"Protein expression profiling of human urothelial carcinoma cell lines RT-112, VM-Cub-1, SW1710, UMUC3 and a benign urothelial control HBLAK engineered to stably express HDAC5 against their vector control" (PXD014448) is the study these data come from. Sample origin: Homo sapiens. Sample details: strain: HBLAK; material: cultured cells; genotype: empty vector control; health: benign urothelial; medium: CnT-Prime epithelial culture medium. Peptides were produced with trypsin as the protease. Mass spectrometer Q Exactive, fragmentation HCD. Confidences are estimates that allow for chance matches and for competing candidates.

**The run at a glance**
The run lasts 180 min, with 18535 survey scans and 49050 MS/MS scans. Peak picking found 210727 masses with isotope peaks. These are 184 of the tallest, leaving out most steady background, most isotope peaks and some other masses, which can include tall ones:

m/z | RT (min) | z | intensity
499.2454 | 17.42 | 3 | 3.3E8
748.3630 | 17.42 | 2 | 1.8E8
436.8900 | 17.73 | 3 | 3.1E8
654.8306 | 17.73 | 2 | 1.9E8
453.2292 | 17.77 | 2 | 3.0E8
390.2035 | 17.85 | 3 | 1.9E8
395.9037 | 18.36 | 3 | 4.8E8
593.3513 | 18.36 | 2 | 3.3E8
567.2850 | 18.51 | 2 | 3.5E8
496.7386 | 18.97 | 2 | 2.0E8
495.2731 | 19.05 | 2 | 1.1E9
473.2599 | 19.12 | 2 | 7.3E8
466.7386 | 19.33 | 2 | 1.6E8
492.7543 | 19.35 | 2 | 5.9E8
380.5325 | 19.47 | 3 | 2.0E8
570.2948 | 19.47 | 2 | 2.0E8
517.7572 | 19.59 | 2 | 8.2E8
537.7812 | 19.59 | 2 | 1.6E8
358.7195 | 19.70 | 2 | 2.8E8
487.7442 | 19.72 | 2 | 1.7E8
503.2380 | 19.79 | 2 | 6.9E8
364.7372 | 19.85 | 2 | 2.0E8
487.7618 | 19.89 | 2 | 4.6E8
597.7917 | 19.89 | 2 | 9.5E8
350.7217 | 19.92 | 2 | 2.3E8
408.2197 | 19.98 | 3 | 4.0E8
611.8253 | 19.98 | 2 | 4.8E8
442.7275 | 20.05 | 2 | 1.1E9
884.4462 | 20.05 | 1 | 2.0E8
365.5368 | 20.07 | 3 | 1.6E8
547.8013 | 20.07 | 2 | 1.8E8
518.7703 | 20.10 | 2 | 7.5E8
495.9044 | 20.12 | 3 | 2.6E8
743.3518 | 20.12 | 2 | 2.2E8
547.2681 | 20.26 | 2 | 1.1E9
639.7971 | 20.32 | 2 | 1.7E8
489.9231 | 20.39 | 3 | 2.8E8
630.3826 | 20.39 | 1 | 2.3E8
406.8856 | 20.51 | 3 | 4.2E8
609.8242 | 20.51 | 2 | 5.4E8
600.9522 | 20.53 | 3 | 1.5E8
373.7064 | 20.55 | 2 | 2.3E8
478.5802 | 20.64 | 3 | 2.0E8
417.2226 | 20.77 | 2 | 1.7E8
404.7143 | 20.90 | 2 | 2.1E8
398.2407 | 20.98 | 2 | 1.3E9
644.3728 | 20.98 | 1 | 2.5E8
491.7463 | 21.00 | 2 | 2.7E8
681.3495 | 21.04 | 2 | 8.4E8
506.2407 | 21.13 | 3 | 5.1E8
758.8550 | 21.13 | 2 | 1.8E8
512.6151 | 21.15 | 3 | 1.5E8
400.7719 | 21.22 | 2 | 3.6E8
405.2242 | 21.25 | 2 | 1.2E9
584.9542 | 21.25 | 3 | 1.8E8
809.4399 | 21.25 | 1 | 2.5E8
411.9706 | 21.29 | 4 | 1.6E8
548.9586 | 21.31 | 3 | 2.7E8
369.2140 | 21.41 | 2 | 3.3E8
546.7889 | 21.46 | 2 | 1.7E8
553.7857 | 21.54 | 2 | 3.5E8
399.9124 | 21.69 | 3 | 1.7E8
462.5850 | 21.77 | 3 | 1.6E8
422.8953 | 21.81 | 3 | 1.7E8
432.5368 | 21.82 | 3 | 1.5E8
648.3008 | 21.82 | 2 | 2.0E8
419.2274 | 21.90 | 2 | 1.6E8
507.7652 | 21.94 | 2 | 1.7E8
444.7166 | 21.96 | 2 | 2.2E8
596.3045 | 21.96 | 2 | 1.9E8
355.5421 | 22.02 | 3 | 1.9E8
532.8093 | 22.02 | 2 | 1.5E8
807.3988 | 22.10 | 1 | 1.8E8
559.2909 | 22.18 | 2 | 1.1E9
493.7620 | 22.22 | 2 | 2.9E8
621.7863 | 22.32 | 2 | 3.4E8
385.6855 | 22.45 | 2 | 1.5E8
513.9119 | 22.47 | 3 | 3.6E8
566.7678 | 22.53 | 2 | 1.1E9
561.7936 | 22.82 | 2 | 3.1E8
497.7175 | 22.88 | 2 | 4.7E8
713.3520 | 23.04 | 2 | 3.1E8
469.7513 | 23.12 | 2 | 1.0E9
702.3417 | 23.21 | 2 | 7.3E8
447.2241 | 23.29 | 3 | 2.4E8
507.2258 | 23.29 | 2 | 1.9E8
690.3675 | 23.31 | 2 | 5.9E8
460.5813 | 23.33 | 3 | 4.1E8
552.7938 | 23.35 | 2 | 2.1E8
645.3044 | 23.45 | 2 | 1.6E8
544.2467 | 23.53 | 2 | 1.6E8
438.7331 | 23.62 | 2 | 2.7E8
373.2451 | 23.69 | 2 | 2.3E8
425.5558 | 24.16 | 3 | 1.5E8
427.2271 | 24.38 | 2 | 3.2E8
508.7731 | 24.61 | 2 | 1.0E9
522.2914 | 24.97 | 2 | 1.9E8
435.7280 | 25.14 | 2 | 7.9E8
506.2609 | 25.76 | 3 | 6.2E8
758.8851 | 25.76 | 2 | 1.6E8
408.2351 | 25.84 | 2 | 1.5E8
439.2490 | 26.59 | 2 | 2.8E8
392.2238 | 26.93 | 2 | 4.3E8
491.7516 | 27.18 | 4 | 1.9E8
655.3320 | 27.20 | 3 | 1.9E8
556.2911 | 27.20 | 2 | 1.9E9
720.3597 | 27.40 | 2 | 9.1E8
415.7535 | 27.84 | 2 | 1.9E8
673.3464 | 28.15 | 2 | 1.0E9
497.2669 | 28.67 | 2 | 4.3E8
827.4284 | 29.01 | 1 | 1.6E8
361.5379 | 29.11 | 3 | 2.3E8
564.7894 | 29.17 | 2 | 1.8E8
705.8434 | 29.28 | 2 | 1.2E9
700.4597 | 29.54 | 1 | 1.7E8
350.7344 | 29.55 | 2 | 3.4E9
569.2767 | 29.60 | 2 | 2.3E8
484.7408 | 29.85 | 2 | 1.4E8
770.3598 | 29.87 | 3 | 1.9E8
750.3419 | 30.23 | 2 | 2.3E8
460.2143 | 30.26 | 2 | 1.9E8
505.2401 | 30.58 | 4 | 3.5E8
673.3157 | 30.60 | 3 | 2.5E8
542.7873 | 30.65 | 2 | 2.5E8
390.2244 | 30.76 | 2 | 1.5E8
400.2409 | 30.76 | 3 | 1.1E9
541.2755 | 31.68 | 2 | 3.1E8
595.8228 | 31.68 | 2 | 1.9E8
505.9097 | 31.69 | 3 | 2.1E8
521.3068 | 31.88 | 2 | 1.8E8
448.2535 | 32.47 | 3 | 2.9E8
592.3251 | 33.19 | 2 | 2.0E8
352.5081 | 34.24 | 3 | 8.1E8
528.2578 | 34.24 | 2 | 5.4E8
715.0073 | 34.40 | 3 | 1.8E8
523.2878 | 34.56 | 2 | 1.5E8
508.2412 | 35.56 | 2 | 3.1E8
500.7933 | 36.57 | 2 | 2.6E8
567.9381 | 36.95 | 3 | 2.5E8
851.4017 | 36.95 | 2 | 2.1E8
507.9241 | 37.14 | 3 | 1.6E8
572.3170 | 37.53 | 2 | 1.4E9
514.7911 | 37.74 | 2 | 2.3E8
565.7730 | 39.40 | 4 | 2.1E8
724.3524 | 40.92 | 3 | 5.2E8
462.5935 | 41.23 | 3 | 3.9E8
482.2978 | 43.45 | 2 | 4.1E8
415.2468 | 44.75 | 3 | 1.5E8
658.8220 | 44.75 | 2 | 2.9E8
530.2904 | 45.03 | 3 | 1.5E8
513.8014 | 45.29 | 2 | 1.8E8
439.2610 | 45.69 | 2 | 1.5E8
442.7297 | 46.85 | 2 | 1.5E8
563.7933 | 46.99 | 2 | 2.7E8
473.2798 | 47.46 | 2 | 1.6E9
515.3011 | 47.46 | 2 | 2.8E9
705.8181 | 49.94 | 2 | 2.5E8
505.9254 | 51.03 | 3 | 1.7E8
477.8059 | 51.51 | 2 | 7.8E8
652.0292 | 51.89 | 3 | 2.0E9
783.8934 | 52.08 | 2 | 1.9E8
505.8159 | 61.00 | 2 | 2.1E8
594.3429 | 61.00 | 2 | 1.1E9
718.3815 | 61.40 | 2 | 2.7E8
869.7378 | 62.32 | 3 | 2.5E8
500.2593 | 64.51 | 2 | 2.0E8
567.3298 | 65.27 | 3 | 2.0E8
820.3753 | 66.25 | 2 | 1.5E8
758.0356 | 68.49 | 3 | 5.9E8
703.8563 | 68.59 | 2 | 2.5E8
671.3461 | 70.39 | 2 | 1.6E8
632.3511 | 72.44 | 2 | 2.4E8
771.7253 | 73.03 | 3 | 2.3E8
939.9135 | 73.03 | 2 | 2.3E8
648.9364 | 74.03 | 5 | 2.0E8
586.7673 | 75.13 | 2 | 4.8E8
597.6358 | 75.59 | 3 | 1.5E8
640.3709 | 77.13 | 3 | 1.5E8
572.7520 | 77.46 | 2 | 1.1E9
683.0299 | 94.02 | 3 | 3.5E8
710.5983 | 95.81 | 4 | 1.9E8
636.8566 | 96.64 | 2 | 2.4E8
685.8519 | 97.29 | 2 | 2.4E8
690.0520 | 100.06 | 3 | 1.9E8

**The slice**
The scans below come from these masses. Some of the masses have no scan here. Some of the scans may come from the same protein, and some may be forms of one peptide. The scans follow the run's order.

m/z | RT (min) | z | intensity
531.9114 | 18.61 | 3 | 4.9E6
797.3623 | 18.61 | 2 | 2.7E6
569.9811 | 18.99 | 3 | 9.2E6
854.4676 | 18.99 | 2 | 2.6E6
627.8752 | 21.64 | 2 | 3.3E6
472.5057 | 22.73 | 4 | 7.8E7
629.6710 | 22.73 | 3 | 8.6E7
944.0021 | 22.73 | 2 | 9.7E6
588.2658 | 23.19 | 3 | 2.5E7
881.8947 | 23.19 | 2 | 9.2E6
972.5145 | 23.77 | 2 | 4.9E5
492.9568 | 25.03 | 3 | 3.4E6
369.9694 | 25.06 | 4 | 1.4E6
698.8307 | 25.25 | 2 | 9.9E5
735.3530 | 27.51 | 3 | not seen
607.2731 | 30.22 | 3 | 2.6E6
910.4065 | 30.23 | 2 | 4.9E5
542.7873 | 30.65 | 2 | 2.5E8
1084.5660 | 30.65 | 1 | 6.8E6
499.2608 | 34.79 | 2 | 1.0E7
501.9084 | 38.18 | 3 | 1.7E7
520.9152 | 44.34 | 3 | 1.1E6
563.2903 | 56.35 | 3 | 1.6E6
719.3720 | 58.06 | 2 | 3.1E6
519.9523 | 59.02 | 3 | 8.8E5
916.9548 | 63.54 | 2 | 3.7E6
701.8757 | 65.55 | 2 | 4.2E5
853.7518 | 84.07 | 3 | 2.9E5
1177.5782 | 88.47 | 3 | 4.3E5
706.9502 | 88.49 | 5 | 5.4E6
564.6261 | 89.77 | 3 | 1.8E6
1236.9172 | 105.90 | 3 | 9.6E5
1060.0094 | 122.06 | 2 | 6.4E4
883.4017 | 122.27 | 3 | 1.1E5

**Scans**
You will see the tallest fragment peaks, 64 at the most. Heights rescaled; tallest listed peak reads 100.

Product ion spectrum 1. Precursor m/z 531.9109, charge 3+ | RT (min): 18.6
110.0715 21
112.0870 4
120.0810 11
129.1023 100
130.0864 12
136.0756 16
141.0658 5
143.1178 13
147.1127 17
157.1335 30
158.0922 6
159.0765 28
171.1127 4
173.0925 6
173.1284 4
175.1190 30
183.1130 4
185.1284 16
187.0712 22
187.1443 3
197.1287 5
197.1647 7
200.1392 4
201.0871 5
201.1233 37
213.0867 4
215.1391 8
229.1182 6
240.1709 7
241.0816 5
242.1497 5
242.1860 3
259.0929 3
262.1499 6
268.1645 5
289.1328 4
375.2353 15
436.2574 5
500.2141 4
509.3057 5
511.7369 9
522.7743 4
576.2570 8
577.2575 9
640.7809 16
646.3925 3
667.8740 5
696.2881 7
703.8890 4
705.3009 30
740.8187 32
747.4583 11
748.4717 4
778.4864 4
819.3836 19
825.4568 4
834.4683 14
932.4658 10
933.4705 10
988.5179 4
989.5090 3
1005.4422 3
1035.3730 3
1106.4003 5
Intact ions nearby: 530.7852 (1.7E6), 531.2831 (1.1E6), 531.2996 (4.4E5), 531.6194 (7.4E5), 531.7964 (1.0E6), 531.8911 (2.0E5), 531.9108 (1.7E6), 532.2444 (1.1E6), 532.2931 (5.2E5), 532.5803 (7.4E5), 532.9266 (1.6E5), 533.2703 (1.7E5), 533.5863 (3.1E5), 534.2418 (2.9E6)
Proposed peptide: LAEEESC[Carbamidomethyl]REDVTR
P(correct): 99%
Alternatives: none in contention
Source protein: Golgi apparatus protein 1 (GLG1, Q92896)
Identified fragments:
y12++: 740.8187
y11++: 705.3009
a2: 157.1335
y1: 175.1190
b2: 185.1284
y10++: 640.7809
y3: 375.2353
y8++: 511.7369
y9++: 576.2570
y1-NH3: 158.0922
immonium R-NH3: 112.0870
y8-NH3: 1005.4422

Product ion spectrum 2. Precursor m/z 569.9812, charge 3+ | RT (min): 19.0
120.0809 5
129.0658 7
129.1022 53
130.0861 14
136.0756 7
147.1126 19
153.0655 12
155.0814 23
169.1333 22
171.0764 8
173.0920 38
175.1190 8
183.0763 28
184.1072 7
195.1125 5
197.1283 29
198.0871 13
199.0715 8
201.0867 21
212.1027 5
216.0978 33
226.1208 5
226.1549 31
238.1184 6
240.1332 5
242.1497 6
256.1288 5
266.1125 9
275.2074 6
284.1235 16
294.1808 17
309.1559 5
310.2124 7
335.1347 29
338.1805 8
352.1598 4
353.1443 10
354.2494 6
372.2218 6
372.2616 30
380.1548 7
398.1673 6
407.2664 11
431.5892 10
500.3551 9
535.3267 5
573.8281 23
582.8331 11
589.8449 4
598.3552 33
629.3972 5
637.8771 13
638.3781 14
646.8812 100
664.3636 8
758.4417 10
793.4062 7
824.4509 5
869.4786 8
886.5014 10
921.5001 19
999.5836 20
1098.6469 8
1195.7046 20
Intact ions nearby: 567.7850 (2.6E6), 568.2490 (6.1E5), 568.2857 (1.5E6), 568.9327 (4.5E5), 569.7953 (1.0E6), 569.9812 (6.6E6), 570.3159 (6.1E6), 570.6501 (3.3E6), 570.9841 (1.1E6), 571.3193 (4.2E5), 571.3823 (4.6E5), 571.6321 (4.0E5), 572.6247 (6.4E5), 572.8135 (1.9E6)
Proposed peptide: EATNPPVIQEEKPKK
P(correct): 99%
Alternatives: none in contention
Source protein: Protein disulfide-isomerase A3 (PDIA3, P30101)
Identified fragments:
y11++: 646.8812
y1-H2O: 129.1022
a2: 173.0920
int TN: 216.0978
y10++: 598.3552
int KP: 226.1549
y3: 372.2616
int PV: 197.1283
b2-H2O: 183.0763
int PV-CO: 169.1333
b2: 201.0867
y10: 1195.7046
y8: 999.5836
y1: 147.1126
int PPV: 294.1808
b3-H2O: 284.1235
y1-NH3: 130.0861
y11-H2O++ 13C: 638.3781
int TN-H2O: 198.0871
y11-H2O++: 637.8771
int PPVI: 407.2664
y7: 886.5014
y6: 758.4417
y4: 500.3551
y9: 1098.6469
y7-NH3: 869.4786
int PPVIQE: 664.3636
int NP-CO: 184.1072
int PVI: 310.2124
y3-H2O: 354.2494
int IQ: 242.1497
y2: 275.2074
b4-H2O: 398.1673
int NPP: 309.1559
int PPVIQ: 535.3267
int PP: 195.1125
y5: 629.3972
int NP: 212.1027
y10-NH3++: 589.8449

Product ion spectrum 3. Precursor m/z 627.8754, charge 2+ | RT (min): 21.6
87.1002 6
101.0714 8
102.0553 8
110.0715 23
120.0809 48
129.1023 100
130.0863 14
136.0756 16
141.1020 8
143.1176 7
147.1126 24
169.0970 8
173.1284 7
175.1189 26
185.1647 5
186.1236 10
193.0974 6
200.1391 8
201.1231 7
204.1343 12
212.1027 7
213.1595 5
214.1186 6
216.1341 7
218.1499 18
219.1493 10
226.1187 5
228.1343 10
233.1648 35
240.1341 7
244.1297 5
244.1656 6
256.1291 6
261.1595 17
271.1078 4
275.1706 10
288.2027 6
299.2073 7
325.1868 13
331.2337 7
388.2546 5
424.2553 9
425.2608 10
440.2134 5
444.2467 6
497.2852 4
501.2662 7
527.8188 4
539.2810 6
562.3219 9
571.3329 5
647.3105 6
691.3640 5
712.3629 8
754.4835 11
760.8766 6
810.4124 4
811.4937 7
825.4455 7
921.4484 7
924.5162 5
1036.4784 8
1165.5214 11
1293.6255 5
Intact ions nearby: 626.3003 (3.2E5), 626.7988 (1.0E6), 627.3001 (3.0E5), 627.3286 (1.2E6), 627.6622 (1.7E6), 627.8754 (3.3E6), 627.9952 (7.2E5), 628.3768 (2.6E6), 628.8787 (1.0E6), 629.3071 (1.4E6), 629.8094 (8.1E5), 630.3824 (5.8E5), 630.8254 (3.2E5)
Proposed peptide: unknown

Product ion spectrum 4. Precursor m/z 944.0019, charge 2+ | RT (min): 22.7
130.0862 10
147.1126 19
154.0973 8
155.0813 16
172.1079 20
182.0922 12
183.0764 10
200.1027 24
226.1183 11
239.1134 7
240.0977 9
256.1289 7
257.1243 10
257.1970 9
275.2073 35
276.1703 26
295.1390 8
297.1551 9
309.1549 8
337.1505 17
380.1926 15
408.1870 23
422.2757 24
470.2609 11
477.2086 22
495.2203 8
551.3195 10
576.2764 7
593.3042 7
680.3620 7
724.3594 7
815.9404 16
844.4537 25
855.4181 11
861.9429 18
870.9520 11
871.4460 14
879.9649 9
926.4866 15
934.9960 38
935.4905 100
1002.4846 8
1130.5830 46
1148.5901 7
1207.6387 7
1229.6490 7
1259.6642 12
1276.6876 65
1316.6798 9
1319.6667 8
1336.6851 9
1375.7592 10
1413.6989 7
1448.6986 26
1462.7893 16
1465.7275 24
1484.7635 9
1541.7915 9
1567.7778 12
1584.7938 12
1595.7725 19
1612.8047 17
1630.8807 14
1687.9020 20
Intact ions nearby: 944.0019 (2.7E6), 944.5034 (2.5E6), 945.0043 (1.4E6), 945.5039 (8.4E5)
Proposed peptide: QAGPASVPLRTEEEFKK
P(correct): 99%
Alternatives: none in contention
Source protein: Protein disulfide-isomerase A3 (PDIA3, P30101)
Identified fragments:
parent-NH3++: 935.4905
y10: 1276.6876
parent-H2O++: 934.9960
y2: 275.2073
int FK: 276.1703
b14-NH3: 1448.6986
y15++: 844.4537
b2: 200.1027
b14: 1465.7275
y3: 422.2757
b5-NH3: 408.1870
a2: 172.1079
y15: 1687.9020
b15-NH3: 1595.7725
y1: 147.1126
b16-H2O++: 861.9429
b15: 1612.8047
b4-NH3: 337.1505
int GP: 155.0813
y14++: 815.9404
y12: 1462.7893
b16++ 13C: 871.4460
y14: 1630.8807
y10-NH3: 1259.6642
a15: 1584.7938
b2-H2O: 182.0922
b16++: 870.9520
int AGP: 226.1183
y11: 1375.7592
y1-NH3: 130.0862
y4: 551.3195
b3: 257.1243
b2-NH3: 183.0764
y2-H2O: 257.1970
y16++: 879.9649
b13: 1336.6851
int AGPA: 297.1551
b3-NH3: 240.0977
b6-NH3: 495.2203
b13-NH3: 1319.6667
b14-H2O++: 724.3594
b7-H2O: 593.3042
b12: 1207.6387
b3-H2O: 239.1134
y5: 680.3620
int PAS: 256.1289

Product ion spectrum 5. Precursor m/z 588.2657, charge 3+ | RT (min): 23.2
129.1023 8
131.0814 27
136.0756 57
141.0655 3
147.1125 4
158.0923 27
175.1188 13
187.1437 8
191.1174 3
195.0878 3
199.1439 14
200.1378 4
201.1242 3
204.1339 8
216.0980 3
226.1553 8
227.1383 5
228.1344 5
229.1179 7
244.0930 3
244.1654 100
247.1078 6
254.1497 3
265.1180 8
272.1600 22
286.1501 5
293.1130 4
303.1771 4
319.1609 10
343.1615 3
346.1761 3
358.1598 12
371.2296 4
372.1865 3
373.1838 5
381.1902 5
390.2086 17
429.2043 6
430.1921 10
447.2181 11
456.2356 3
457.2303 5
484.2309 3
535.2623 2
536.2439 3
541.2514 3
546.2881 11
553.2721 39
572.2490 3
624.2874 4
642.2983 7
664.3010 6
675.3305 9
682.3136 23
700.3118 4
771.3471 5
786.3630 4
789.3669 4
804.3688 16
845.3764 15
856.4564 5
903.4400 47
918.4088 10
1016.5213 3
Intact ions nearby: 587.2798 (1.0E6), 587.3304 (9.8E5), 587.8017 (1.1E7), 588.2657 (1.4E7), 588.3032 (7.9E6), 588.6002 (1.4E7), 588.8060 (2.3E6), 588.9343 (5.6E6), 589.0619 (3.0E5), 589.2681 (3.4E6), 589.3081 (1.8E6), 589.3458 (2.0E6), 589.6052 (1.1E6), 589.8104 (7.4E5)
Proposed peptide: FAQHGTFEYEYSQR
P(correct): 99%
Alternatives: none in contention
Source protein: Splicing factor, proline- and glutamine-rich (SFPQ, P23246)
Identified fragments:
immonium Y: 136.0756
y4: 553.2721
y1-NH3: 158.0923
y5: 682.3136
y3: 390.2086
y6: 845.3764
y1: 175.1188
b8: 918.4088
b6: 642.2983
y5-H2O: 664.3010
y2-NH3: 286.1501
y3-NH3: 373.1838
b7: 789.3669
y2: 303.1771
b6-H2O: 624.2874
b5: 541.2514
a2: 191.1174
b4: 484.2309
y4-NH3: 536.2439
a4: 456.2356
y4-H2O: 535.2623

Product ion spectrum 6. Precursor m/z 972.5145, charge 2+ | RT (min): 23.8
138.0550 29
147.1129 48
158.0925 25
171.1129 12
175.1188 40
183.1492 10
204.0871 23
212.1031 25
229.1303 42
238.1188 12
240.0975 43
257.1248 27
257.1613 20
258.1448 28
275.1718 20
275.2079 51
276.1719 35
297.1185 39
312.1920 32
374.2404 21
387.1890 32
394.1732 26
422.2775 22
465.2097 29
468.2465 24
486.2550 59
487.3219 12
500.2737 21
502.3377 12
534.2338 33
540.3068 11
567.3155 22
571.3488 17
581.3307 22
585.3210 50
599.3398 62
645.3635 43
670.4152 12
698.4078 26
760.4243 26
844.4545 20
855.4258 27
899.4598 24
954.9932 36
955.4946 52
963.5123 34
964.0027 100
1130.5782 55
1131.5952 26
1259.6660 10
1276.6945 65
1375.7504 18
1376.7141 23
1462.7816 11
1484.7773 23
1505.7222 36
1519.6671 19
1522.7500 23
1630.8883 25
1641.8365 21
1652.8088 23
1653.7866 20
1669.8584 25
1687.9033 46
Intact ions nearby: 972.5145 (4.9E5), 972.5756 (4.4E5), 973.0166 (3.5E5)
Proposed peptide: no peptide assigned

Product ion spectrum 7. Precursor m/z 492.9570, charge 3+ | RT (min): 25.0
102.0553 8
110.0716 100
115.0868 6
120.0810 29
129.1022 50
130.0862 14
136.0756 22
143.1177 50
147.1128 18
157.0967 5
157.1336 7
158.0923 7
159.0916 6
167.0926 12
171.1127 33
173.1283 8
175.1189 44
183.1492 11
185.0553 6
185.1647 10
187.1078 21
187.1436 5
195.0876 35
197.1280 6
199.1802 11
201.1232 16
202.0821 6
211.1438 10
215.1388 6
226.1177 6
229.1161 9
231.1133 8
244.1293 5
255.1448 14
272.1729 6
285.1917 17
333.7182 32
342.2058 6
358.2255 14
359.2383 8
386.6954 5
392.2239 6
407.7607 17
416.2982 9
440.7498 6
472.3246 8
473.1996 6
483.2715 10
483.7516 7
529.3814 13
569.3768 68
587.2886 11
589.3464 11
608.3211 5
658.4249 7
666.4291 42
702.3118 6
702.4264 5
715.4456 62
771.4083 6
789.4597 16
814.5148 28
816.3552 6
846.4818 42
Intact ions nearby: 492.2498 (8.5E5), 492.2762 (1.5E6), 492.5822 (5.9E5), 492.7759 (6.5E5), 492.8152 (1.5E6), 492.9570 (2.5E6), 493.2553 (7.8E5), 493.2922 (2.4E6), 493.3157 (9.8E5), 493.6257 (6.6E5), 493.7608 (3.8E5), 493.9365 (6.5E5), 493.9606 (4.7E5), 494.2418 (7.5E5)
Proposed peptide: NDKDKPLPPLLAR
P(correct): 99%
Alternatives: none in contention
Source protein: Chromodomain-helicase-DNA-binding protein 4 (CHD4, Q14839)
Identified fragments:
y5: 569.3768
y1: 175.1189
y6: 666.4291
y6++: 333.7182
y5++: 285.1917
y4: 472.3246
y3: 359.2383
y1-NH3: 158.0923
b4: 473.1996
a2: 202.0821
Probable co-eluting peptide: HGSLGFLPR, charge 2, m/z 492.28; its peaks: b2 195.0876, y2 272.1729, y5 589.3464, y6 702.4264, y7 789.4597, y8 846.4818

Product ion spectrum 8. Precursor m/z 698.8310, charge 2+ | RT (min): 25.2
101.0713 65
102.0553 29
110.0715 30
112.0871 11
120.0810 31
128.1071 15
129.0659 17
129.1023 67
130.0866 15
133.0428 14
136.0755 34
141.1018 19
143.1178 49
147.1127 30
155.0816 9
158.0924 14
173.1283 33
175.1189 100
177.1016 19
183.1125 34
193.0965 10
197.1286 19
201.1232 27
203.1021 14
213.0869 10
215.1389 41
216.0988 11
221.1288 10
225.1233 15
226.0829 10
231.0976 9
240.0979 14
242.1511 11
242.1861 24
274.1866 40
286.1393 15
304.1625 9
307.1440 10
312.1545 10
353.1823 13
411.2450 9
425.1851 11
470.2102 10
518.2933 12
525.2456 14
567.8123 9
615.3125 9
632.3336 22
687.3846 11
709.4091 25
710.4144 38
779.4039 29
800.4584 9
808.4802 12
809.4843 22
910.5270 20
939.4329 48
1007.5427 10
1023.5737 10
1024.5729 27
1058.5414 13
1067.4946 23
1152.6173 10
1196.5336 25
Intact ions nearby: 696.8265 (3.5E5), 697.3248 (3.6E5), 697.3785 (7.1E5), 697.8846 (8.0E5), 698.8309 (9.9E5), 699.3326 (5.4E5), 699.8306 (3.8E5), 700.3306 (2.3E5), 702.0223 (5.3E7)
Proposed peptide: VTEQC[Carbamidomethyl]FNTLER
P(correct): 99%
Alternatives: none in contention
Source protein: Integrator complex subunit 10 (INTS10, Q9NVR2)
Identified fragments:
y1: 175.1189
immonium Q: 101.0713
y7: 939.4329
b2-H2O: 183.1125
a2: 173.1283
immonium F: 120.0810
immonium E: 102.0553
y6: 779.4039
b2: 201.1232
y9: 1196.5336
y8: 1067.4946
y5: 632.3336
y8-H2O++: 525.2456
immonium C(cam): 133.0428
y1-NH3: 158.0924
y4: 518.2933
immonium R-NH3: 112.0871
b3-H2O: 312.1545
y2: 304.1625
y5-NH3: 615.3125

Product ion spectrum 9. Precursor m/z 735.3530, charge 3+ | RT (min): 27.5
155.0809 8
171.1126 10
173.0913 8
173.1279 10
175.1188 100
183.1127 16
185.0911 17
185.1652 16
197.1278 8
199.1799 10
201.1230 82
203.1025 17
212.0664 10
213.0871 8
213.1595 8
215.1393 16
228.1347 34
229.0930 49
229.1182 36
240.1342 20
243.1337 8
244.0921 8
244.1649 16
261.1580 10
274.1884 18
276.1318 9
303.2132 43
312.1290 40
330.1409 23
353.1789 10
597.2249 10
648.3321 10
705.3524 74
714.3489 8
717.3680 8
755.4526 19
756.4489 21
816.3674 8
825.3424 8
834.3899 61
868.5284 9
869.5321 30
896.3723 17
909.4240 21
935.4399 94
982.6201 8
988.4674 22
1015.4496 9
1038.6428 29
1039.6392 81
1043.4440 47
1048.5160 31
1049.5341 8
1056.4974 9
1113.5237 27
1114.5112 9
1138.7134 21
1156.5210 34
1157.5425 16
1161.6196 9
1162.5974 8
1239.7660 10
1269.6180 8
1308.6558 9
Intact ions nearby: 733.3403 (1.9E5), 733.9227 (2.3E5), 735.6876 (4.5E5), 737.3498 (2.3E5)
Proposed peptide: VEGTDGHEAFLLTEGSEEKR
P(correct): 99%
Alternatives: none in contention
Source protein: Mitofusin-2 (MFN2, O95140)
Identified fragments:
y1: 175.1188
y8: 935.4399
a2: 201.1230
y6: 705.3524
y7: 834.3899
b10: 1043.4440
y2: 303.2132
b2: 229.1182
b11: 1156.5210
y9: 1048.5160
y18++: 988.4674
y16++: 909.4240
b9: 896.3723
int LT: 215.1393
y5: 648.3321
int FL: 261.1580
y6++: 353.1789
y11: 1308.6558
y10: 1161.6196
a10: 1015.4496
int LT-H2O: 197.1278
b12: 1269.6180
b8: 825.3424
Probable co-eluting peptide: NNTVGLIQLNRPK, charge 2, m/z 733.93; its peaks: b2 229.0930, y2 244.1649, b3 330.1409, y6 755.4526, y7 868.5284, y9 1038.6428

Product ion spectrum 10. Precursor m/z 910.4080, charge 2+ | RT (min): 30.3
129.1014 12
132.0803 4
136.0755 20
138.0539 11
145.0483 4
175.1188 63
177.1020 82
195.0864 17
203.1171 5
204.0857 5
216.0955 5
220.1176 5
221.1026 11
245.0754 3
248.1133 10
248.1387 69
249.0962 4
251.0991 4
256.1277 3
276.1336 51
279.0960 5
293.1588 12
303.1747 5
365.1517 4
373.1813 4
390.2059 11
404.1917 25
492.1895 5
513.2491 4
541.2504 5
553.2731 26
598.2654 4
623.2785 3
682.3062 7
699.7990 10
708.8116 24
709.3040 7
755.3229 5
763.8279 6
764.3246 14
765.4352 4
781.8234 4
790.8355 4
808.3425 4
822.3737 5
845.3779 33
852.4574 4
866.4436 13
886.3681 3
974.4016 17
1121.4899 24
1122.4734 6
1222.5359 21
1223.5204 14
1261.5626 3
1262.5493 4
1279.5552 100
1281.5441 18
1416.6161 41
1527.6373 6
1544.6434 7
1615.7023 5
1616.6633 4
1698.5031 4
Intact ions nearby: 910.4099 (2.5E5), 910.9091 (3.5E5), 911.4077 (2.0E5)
Against scan 5, the neutral mass is about 57.03 Da heavier. Recurring here: scan 5's y1, y2, y3, y4 and y6. Shifted by that mass: that scan's b4 to 541.2504, b5 to 598.2654.
Proposed peptide: [Carbamidomethyl]-FAQHGTFEYEYSQR
P(correct): 90%
Alternatives: none in contention
Source protein: Splicing factor, proline- and glutamine-rich (SFPQ, P23246)
Identified fragments:
y10: 1279.5552
a1: 177.1020
a2: 248.1387
y1: 175.1188
b2: 276.1336
y11: 1416.6161
y6: 845.3779
y4: 553.2731
b3: 404.1917
y11++: 708.8116
y8: 1121.4899
y9: 1222.5359
immonium Y: 136.0755
int HG: 195.0864
y12-NH3++: 764.3246
y3: 390.2059
y11-H2O++: 699.7990
y12-NH3: 1527.6373
y12-H2O++: 763.8279
y2: 303.1747
y13: 1615.7023
b4: 541.2504
int SQ: 216.0955
b5: 598.2654
y3-NH3: 373.1813

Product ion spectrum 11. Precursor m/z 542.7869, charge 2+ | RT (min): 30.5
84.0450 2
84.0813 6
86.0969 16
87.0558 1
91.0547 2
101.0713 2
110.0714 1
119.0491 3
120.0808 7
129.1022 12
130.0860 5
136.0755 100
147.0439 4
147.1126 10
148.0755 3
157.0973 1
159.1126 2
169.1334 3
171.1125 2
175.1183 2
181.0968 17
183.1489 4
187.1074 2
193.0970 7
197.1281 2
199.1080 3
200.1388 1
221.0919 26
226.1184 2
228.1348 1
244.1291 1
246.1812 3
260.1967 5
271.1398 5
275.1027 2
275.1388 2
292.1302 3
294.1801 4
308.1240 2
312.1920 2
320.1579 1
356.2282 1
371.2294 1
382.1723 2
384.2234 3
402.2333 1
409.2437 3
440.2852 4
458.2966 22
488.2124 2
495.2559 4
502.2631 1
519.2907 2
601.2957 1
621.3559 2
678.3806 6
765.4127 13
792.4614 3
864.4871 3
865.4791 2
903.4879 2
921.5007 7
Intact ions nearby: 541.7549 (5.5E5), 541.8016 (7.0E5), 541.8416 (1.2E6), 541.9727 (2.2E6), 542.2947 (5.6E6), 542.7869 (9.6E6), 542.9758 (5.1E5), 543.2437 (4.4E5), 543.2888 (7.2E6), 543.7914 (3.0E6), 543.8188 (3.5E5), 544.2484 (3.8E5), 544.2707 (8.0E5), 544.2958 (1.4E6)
Proposed peptide: YGVSGYPTLK
P(correct): 99%
Alternatives: none in contention
Source protein: Protein disulfide-isomerase A3 (PDIA3, P30101)
Identified fragments:
immonium Y: 136.0755
b2: 221.0919
y4: 458.2966
int PT-H2O: 181.0968
immonium L/I: 86.0969
y7: 765.4127
y1-H2O: 129.1022
y1: 147.1126
a2: 193.0970
y9: 921.5007
immonium K-NH3: 84.0813
y6: 678.3806
y2: 260.1967
y1-NH3: 130.0860
y4-H2O: 440.2852
int PTL-H2O: 294.1801
int PT: 199.1080
y8: 864.4871
int VS: 187.1074
y9-H2O: 903.4879
int PT-CO: 171.1125
y5: 621.3559
int PTL: 312.1920
int SGY: 308.1240
int GVS-H2O: 226.1184
int VS-CO: 159.1126
int GV: 157.0973
int GVS: 244.1291
b3: 320.1579

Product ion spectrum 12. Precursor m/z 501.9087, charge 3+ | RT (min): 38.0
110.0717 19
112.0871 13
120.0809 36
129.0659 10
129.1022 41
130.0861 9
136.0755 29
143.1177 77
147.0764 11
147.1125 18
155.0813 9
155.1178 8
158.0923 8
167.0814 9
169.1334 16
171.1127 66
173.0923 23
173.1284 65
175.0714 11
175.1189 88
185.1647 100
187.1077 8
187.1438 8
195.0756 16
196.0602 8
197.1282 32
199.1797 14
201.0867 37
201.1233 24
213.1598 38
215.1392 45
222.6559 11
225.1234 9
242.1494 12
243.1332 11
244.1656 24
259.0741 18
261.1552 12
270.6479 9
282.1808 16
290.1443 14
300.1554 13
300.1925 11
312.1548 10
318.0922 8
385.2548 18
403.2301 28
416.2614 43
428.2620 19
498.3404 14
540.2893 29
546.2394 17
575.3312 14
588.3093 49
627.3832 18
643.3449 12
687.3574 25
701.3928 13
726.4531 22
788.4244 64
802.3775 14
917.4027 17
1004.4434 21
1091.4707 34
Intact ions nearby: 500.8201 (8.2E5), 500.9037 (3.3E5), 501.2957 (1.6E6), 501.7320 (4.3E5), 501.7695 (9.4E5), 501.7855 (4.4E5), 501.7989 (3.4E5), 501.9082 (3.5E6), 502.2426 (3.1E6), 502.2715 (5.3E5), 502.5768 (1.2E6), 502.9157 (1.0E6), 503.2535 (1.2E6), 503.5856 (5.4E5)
Proposed peptide: VAELSSDDFHLDR
P(correct): 99%
Alternatives: none in contention
Source protein: Golgi apparatus protein 1 (GLG1, Q92896)
Identified fragments:
y1: 175.1189
a2: 143.1177
b2: 171.1127
immonium F: 120.0809
y9: 1091.4707
y4: 540.2893
y3: 403.2301
y5: 687.3574
y8: 1004.4434
immonium H: 110.0717
y7: 917.4027
y9++: 546.2394
y2: 290.1443
y6: 802.3775
immonium R-NH3: 112.0871
b3: 300.1554
y4++: 270.6479
y1-NH3: 158.0923
int SDD: 318.0922

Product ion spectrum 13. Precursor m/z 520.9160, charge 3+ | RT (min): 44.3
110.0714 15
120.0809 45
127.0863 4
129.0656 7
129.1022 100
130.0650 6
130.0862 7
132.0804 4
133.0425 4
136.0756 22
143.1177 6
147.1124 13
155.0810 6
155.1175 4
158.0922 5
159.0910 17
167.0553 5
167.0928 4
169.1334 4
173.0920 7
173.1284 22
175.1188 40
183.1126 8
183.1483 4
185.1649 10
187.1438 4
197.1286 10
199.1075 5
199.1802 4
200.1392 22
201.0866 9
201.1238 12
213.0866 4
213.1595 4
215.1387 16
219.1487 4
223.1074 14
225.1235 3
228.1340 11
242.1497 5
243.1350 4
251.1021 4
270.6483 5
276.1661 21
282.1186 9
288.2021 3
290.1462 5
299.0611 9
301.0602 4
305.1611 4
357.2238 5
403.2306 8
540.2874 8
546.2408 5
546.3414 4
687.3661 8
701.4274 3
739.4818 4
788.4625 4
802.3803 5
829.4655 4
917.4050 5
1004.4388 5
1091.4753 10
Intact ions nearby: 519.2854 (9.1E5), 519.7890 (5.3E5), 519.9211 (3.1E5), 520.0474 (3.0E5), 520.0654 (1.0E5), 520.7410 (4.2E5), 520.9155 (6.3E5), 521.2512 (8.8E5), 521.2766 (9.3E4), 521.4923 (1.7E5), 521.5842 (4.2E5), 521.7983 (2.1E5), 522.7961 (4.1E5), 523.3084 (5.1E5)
Relative to scan 12, the neutral mass is about 57.02 Da heavier. Recurring here: that scan's y3, y4, y4++, y6, y7, y8, y9 and y9++. Shifted by that mass: that scan's b2 to 228.1340.
Proposed peptide: [Carbamidomethyl]-VAELSSDDFHLDR
P(correct): 70%
Alternatives: none in contention
Source protein: Golgi apparatus protein 1 (GLG1, Q92896), if the peptide is right
Identified fragments:
a1: 129.1022
immonium F: 120.0809
y1: 175.1188
a2: 200.1392
int LS-CO: 173.1284
int EL-CO: 215.1387
immonium H: 110.0714
int LS: 201.1238
b2: 228.1340
y9: 1091.4753
int AE: 201.0866
y4: 540.2874
int LS-H2O: 183.1126
y3: 403.2306
int AE-CO: 173.0920
y1-NH3: 158.0922
y8: 1004.4388
y7: 917.4050
y6: 802.3803
y9++: 546.2408
y2: 290.1462
y4++: 270.6483
int EL: 243.1350
int EL-H2O: 225.1235

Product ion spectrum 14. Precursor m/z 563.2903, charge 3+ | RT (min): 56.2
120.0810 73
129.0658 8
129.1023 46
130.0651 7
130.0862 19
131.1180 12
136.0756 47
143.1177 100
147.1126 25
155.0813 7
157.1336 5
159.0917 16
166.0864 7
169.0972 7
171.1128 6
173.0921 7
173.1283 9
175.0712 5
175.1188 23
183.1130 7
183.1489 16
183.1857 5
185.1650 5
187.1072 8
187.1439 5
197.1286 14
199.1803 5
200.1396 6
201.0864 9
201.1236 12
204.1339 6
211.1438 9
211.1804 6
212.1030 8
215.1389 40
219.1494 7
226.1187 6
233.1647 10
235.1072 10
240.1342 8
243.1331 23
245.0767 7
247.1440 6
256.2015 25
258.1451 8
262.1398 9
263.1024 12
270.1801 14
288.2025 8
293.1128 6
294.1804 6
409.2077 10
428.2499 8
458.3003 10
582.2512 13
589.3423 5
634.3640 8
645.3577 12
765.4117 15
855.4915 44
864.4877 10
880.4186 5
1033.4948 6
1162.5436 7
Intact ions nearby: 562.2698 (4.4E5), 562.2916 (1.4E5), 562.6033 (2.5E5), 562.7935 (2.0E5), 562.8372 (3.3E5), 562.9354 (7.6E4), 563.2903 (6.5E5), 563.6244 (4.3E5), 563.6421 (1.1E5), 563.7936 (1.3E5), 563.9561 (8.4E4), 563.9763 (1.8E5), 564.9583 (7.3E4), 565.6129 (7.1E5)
Proposed peptide: [Carbamidomethyl]-IIEIEDEAEKWQK
P(correct): 40%
Alternatives: none in contention
Source protein: Tripartite motif-containing protein 29 (TRIM29, Q14134), if the peptide is right
Identified fragments:
a1: 143.1177
y1-H2O: 129.1023
y1: 147.1126
a2: 256.2015
y1-NH3: 130.0862
immonium W: 159.0917
y2-NH3: 258.1451
y9: 1162.5436
b1: 171.1128
y8: 1033.4948
y4: 589.3423

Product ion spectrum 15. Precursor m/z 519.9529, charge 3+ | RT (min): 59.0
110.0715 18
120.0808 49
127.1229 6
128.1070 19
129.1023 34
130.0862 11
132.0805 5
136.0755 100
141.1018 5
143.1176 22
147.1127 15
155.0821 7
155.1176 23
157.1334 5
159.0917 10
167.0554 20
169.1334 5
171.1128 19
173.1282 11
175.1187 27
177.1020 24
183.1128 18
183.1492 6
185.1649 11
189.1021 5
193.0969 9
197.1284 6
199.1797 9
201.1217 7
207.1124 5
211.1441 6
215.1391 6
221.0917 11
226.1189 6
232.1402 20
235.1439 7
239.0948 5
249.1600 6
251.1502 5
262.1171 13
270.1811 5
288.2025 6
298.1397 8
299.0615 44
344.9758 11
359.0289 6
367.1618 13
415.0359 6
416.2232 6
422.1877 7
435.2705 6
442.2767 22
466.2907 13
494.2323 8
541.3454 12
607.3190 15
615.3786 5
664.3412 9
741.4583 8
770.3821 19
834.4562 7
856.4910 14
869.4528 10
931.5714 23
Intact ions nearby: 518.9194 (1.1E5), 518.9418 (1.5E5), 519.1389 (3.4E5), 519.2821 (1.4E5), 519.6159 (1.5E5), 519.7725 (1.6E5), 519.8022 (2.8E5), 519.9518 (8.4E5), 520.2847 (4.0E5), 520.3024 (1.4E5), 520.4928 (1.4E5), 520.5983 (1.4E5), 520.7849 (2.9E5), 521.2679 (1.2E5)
Proposed peptide: YGVSGYPTLK[Carbamidomethyl]IFR
P(correct): 35%
Alternatives: none in contention
Source protein: Protein disulfide-isomerase A3 (PDIA3, P30101), if the peptide is right
Identified fragments:
immonium Y: 136.0755
immonium F: 120.0808
y1: 175.1187
y7: 931.5714
y7++: 466.2907
b2: 221.0917
a2: 193.0969
y3: 435.2705

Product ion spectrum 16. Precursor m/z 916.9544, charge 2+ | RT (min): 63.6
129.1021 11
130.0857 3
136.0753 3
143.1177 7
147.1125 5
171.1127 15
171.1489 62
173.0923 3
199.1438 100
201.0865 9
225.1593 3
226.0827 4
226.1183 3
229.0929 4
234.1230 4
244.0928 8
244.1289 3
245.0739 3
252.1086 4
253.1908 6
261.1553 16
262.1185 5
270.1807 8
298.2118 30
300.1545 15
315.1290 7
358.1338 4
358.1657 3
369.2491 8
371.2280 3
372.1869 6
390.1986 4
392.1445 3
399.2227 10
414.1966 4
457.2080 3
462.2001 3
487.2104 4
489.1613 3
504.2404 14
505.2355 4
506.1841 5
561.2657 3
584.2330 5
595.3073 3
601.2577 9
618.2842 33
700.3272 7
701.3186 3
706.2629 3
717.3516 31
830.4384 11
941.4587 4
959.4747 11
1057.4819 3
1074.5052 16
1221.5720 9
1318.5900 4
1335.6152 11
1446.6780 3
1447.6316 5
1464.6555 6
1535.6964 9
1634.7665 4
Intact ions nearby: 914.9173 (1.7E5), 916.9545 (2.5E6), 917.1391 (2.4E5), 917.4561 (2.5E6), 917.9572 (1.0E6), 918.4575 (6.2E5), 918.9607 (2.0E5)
Proposed peptide: VVVAENFDEIVNNENK
P(correct): 99%
Alternatives: none in contention
Source protein: Protein disulfide-isomerase A3 (PDIA3, P30101)
Identified fragments:
b2: 199.1438
a2: 171.1489
y5: 618.2842
y6: 717.3516
b3: 298.2118
y2: 261.1553
y9: 1074.5052
int VA: 171.1127
int VAE: 300.1545
y4: 504.2404
y7: 830.4384
y1-H2O: 129.1021
y8: 959.4747
y11: 1335.6152
int VVAE: 399.2227
y10: 1221.5720
y5-NH3: 601.2577
y13: 1535.6964
int AE: 201.0865
b4: 369.2491
int EN: 244.0928
int VVA: 270.1807
int VA-CO: 143.1177
int AEN: 315.1290
y6-NH3: 700.3272
y12: 1464.6555
y3-H2O: 372.1869
int ENFD: 506.1841
y12-NH3: 1447.6316
int NF: 262.1185
y1: 147.1125
int NN: 229.0929
y11-NH3: 1318.5900
int EN-H2O: 226.0827
int VAEN: 414.1966
y8-H2O: 941.4587
int NF-CO: 234.1230
y3: 390.1986
y14: 1634.7665
int NNE: 358.1338
y4-NH3: 487.2104
int AE-CO: 173.0923
int FDE: 392.1445
int AENF: 462.2001
y9-NH3: 1057.4819
b6-NH3: 595.3073
y1-NH3: 130.0857
y2-NH3: 244.1289

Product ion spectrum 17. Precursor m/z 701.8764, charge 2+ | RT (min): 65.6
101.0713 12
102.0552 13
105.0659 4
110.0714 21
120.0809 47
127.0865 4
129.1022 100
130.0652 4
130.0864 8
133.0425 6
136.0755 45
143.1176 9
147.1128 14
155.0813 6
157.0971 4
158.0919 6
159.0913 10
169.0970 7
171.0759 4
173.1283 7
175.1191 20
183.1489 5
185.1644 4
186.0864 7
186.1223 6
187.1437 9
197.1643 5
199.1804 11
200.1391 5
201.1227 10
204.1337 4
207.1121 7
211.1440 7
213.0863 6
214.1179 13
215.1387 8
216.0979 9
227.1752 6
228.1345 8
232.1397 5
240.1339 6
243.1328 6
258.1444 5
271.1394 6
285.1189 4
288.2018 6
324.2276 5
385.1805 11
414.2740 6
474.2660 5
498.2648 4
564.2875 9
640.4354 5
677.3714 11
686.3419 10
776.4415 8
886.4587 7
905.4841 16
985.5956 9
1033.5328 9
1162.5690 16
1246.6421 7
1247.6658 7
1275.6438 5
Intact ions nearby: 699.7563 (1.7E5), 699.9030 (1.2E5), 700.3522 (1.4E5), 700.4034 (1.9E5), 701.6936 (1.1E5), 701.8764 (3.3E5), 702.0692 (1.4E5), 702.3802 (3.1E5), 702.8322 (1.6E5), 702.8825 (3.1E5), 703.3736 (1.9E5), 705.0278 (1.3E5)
Proposed peptide: [Carbamidomethyl]-VGGNIEVLGFNAR
P(correct): 85%
Alternatives: none in contention
Source protein: Chromodomain-helicase-DNA-binding protein 4 (CHD4, Q14839) (or a close relative)
Identified fragments:
a1: 129.1022
immonium F: 120.0809
y1: 175.1191
y8: 905.4841
immonium E: 102.0552
b2: 214.1179
b4: 385.1805
y6: 677.3714
y5: 564.2875
y7: 776.4415
int NI: 228.1345
int IE-CO: 215.1387
int NA: 186.0864
y12: 1246.6421
int IE: 243.1328
a2: 186.1223
y1-NH3: 158.0919
b3: 271.1394
int NI-CO: 200.1391
b1: 157.0971
b5: 498.2648

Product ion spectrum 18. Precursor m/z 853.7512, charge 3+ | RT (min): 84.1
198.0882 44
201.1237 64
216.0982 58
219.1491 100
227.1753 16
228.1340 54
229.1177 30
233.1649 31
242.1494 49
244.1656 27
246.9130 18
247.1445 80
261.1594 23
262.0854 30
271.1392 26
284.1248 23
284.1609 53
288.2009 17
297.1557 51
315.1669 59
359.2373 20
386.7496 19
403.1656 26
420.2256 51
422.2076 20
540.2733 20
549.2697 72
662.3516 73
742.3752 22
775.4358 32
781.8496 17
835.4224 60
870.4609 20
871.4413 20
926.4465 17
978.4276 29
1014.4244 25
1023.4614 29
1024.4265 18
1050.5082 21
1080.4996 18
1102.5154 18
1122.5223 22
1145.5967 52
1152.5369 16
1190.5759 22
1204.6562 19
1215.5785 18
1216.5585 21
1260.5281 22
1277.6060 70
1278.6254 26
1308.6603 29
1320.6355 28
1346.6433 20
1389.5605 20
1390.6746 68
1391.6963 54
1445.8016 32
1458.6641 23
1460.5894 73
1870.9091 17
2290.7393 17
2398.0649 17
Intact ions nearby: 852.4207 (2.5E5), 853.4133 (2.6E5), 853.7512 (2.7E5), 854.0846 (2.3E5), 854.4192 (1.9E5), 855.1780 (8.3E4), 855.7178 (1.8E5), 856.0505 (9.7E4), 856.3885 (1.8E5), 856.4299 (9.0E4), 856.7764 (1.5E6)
Proposed peptide: SDIKNFC[Carbamidomethyl]SAVQYGNAQIIEC[Carbamidomethyl]LK at M+1
P(correct): 90%
Alternatives: none in contention
Source protein: Golgi apparatus protein 1 (GLG1, Q92896)
Identified fragments:
y5: 662.3516
y4: 549.2697
y10: 1145.5967
y3: 420.2256
y6: 775.4358
y11: 1308.6603
b9: 1023.4614
b10: 1122.5223
b5-H2O: 540.2733

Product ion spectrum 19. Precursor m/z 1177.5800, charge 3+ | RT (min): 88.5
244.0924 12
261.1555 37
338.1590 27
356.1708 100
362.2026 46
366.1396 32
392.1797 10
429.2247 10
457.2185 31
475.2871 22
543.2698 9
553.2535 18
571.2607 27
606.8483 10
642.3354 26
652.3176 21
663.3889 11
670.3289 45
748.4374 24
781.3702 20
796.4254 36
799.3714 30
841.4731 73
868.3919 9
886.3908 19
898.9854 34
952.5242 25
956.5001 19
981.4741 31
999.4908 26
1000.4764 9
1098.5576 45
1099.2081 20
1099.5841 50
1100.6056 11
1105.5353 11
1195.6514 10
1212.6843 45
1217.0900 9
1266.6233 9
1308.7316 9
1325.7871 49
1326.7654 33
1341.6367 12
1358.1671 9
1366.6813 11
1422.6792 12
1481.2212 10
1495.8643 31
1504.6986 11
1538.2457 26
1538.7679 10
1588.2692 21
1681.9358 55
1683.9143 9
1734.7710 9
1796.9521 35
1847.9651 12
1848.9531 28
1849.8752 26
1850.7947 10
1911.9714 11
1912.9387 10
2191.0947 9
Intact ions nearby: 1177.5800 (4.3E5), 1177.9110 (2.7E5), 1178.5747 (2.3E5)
Proposed peptide: FAHTNVESLVNEYDDN[Deamidated]GEGIILFRPSHLTNK
P(correct): 99%
Alternatives: none in contention
Source protein: Protein disulfide-isomerase A3 (PDIA3, P30101)
Identified fragments:
b3: 356.1708
y15++: 841.4731
y15: 1681.9358
y9: 1099.5841
y11: 1325.7871
y3: 362.2026
y10: 1212.6843
b6: 670.3289
b10: 1098.5576
y2: 261.1555
y7: 796.4254
y16: 1796.9521
y16++: 898.9854
b4: 457.2185
y13: 1495.8643
b9-H2O: 981.4741
b7: 799.3714
b5: 571.2607
b3-H2O: 338.1590
b9: 999.4908
a6: 642.3354
y8: 952.5242
y13++: 748.4374
y4: 475.2871
b6-H2O: 652.3176
y28++: 1588.2692
b7-H2O: 781.3702
b8: 886.3908
y17++: 956.5001
b5-H2O: 553.2535
int NE: 244.0924
b12: 1341.6367
y25-NH3++: 1422.6792
y11++: 663.3889
y24++: 1366.6813
y17: 1911.9714
b13: 1504.6986
y10++: 606.8483
a4: 429.2247
y10-NH3: 1195.6514
y22++: 1266.6233
y11-NH3: 1308.7316
b8-H2O: 868.3919
b15: 1734.7710
a5: 543.2698
y21++: 1217.0900
y24-NH3++: 1358.1671

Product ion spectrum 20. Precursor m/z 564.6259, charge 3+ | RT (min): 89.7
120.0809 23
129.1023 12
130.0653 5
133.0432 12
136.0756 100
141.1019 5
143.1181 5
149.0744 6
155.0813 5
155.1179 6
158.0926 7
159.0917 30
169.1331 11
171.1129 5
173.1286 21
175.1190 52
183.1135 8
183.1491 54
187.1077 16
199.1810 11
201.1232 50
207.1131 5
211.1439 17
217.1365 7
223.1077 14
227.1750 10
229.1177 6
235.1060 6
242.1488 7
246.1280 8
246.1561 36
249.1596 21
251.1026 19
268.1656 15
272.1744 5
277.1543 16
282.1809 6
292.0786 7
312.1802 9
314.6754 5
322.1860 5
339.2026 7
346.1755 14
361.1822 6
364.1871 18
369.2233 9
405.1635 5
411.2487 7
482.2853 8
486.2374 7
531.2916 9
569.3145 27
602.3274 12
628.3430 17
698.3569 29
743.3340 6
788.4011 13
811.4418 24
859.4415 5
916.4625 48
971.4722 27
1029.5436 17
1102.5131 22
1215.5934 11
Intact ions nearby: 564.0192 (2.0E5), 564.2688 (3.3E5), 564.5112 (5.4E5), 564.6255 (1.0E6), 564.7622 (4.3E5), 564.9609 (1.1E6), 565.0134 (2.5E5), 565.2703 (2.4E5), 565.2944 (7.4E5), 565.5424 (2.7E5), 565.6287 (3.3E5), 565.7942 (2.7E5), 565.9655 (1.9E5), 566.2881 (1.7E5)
Proposed peptide: LSYLLMC[Carbamidomethyl]LESAVHR
P(correct): 99%
Alternatives: none in contention
Source protein: Golgi apparatus protein 1 (GLG1, Q92896)
Identified fragments:
immonium Y: 136.0756
y1: 175.1190
b2: 201.1232
y6: 698.3569
y8: 971.4722
y5: 569.3145
y7: 811.4418
y9: 1102.5131
int YL-CO: 249.1596
a2: 173.1286
int SY: 251.1026
b3: 364.1871
int YL: 277.1543
int SY-CO: 223.1077
b3-H2O: 346.1755
immonium C(cam): 133.0432
y10: 1215.5934
int LL-CO: 199.1810
int LL: 227.1750
y2: 312.1802
b2-H2O: 183.1135
y4: 482.2853
int MC[Carbamidomethyl]: 292.0786
y1-NH3: 158.0926
y3: 411.2487
y8++: 486.2374
int LMC[Carbamidomethyl]: 405.1635
int AV-CO: 143.1181
int AV: 171.1129

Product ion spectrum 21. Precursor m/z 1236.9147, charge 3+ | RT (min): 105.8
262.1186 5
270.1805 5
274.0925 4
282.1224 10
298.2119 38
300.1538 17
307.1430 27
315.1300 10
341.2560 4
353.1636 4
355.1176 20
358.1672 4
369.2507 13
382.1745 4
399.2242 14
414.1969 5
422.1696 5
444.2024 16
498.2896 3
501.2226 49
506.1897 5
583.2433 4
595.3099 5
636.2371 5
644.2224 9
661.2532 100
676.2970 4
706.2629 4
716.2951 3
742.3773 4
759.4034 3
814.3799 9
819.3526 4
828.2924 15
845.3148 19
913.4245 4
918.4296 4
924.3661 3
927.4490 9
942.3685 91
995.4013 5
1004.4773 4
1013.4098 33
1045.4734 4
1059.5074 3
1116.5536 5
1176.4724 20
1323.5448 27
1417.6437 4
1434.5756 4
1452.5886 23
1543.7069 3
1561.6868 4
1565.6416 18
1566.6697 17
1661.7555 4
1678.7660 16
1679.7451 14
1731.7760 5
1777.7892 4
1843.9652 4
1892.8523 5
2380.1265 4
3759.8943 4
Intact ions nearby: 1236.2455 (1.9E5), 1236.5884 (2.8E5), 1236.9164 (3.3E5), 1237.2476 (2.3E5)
Proposed peptide: VVVAENFDEIVNNENKDVLIEFYAPWC[Carbamidomethyl]GHC[Carbamidomethyl]K
P(correct): 90%
Alternatives: none in contention
Source protein: Protein disulfide-isomerase A3 (PDIA3, P30101)
Identified fragments:
y5: 661.2532
y4: 501.2226
b3: 298.2119
y2: 307.1430
int C[Carbamidomethyl]GH: 355.1176
int VAE: 300.1538
y3: 444.2024
int VVAE: 399.2242
b4: 369.2507
int AEN: 315.1300
y5-NH3: 644.2224
int ENFD: 506.1897
int VVA: 270.1805
b10: 1116.5536
b6-NH3: 595.3099
int VAEN: 414.1969
a4: 341.2560
b7-NH3: 742.3773
y27-H2O++: 1661.7555
int FYA: 382.1745
b5: 498.2896
b7: 759.4034

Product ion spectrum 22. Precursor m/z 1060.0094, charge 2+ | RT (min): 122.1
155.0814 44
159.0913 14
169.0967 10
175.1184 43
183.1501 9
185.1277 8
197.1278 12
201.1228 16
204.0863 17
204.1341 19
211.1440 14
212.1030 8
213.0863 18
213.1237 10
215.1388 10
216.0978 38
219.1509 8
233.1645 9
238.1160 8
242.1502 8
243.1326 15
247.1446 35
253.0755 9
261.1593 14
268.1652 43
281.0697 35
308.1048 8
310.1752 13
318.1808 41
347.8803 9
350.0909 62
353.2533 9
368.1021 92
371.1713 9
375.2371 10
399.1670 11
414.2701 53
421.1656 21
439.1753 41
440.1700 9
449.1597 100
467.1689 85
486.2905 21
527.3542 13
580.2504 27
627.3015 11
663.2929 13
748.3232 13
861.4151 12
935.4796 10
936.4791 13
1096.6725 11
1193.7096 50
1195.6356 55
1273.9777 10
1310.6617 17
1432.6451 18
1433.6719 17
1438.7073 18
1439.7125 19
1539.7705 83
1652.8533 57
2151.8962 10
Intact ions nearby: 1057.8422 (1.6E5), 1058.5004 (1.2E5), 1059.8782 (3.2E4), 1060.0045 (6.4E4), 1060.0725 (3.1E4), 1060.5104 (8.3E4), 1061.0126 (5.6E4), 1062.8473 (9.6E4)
Proposed peptide: C[Pyro-carbamidomethyl]HSVITQDFLTC[Carbamidomethyl]WLSIR
P(correct): 75%
Alternatives: none in contention
Source protein: Tripeptidyl-peptidase 1 (TPP1, O14773), if the peptide is right
Identified fragments:
b4-H2O: 449.1597
b3: 368.1021
b4: 467.1689
y12: 1539.7705
b3-H2O: 350.0909
y13: 1652.8533
y9: 1195.6356
y1: 175.1184
a4: 439.1753
b2: 281.0697
b5: 580.2504
y11 13C: 1439.7125
y11: 1438.7073
y10: 1310.6617
int LS: 201.1228
int FL: 261.1593
immonium W: 159.0913
b6-H2O: 663.2929
int IT-H2O: 197.1278
y7: 935.4796
int IT: 215.1388
y3: 375.2371
int FL-CO: 233.1645
a2: 253.0755

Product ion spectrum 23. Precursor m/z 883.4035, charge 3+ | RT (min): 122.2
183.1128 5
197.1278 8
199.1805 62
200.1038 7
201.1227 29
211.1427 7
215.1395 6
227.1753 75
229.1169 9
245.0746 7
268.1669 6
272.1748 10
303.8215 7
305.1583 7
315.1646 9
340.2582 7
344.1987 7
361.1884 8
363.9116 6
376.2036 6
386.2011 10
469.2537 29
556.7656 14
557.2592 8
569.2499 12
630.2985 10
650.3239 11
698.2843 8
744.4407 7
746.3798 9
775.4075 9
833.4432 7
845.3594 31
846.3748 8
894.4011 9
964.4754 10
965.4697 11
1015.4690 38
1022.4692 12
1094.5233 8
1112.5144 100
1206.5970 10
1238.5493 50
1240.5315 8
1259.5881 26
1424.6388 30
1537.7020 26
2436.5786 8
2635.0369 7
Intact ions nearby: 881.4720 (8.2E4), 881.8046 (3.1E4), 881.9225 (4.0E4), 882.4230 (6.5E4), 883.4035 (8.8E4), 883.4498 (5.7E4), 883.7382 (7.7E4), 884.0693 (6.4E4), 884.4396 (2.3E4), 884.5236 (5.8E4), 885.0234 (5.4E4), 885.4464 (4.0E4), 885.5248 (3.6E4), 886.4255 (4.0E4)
Proposed peptide: SLNAFNVGDDC[Carbamidomethyl]PVFPGLFEFC[Carbamidomethyl]SR
P(correct): 90%
Alternatives: none in contention
Source protein: Histone deacetylase 3 (HDAC3, O15379)
Identified fragments:
y9: 1112.5144
y8: 1015.4690
y6: 845.3594
b2: 201.1227
y10: 1259.5881
y9++: 556.7656
y4: 569.2499
y10++: 630.2985
b4: 386.2011
b7: 746.3798
b3: 315.1646
y5: 698.2843
int FNV: 361.1884
y9-H2O: 1094.5233
int PVF: 344.1987
int PGL: 268.1669
b2-H2O: 183.1128

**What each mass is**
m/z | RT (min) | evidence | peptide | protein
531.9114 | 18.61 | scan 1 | LAEEESC[Carbamidomethyl]REDVTR | GLG1
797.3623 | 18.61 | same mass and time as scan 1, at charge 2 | LAEEESC[Carbamidomethyl]REDVTR | GLG1
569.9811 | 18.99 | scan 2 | EATNPPVIQEEKPKK | PDIA3
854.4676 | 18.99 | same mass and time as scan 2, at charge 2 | EATNPPVIQEEKPKK | PDIA3
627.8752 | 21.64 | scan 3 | unlabelled | -
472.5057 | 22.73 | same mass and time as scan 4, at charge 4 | QAGPASVPLRTEEEFKK | PDIA3
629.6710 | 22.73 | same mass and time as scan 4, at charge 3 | QAGPASVPLRTEEEFKK | PDIA3
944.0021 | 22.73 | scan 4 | QAGPASVPLRTEEEFKK | PDIA3
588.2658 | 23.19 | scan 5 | FAQHGTFEYEYSQR | SFPQ
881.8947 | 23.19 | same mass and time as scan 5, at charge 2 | FAQHGTFEYEYSQR | SFPQ
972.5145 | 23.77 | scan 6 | unlabelled | -
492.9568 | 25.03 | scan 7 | NDKDKPLPPLLAR | CHD4
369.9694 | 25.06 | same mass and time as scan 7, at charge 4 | NDKDKPLPPLLAR | CHD4
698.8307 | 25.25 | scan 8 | VTEQC[Carbamidomethyl]FNTLER | INTS10
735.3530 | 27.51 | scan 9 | VEGTDGHEAFLLTEGSEEKR | MFN2
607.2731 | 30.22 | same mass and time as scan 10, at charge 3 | [Carbamidomethyl]-FAQHGTFEYEYSQR | SFPQ
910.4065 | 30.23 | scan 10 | [Carbamidomethyl]-FAQHGTFEYEYSQR | SFPQ
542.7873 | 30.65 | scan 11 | YGVSGYPTLK | PDIA3
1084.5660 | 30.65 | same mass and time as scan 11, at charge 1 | YGVSGYPTLK | PDIA3
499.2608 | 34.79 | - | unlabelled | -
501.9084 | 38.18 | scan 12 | VAELSSDDFHLDR | GLG1
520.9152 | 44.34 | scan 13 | [Carbamidomethyl]-VAELSSDDFHLDR (uncertain) | GLG1, if the peptide is right
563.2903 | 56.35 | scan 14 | [Carbamidomethyl]-IIEIEDEAEKWQK (only a guess) | TRIM29, if the peptide is right
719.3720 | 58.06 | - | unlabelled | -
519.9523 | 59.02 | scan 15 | YGVSGYPTLK[Carbamidomethyl]IFR (only a guess) | PDIA3, if the peptide is right
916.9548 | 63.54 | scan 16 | VVVAENFDEIVNNENK | PDIA3
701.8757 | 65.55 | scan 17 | [Carbamidomethyl]-VGGNIEVLGFNAR | CHD4 (or a close relative)
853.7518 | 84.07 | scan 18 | SDIKNFC[Carbamidomethyl]SAVQYGNAQIIEC[Carbamidomethyl]LK at M+1 | GLG1
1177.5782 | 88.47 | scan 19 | FAHTNVESLVNEYDDN[Deamidated]GEGIILFRPSHLTNK | PDIA3
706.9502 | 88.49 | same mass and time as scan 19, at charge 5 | FAHTNVESLVNEYDDN[Deamidated]GEGIILFRPSHLTNK | PDIA3
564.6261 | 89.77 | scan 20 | LSYLLMC[Carbamidomethyl]LESAVHR | GLG1
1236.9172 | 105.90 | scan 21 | VVVAENFDEIVNNENKDVLIEFYAPWC[Carbamidomethyl]GHC[Carbamidomethyl]K | PDIA3
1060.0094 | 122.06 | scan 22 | C[Pyro-carbamidomethyl]HSVITQDFLTC[Carbamidomethyl]WLSIR (uncertain) | TPP1, if the peptide is right
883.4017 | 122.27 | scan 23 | SLNAFNVGDDC[Carbamidomethyl]PVFPGLFEFC[Carbamidomethyl]SR | HDAC3

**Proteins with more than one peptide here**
- Scans 1, 12, 18 and 20: 4 peptides of Golgi apparatus protein 1 (GLG1, Q92896). These scans cover residues 112-124, 298-310, 398-411 and 828-849 of its 1179 residues. Scan 13 may belong here too.
- Scans 2, 4, 11, 16, 19 and 21: 6 peptides of Protein disulfide-isomerase A3 (PDIA3, P30101). These scans cover residues 95-104, 131-147, 184-214, 380-410 and 483-497 of its 505 residues. Scan 15 may belong here too.
- Scans 7 and 17: 2 peptides of Chromodomain-helicase-DNA-binding protein 4 (CHD4, Q14839). These scans cover residues 1394-1419 of its 1912 residues. 1 of the peptides could also come from a close relative.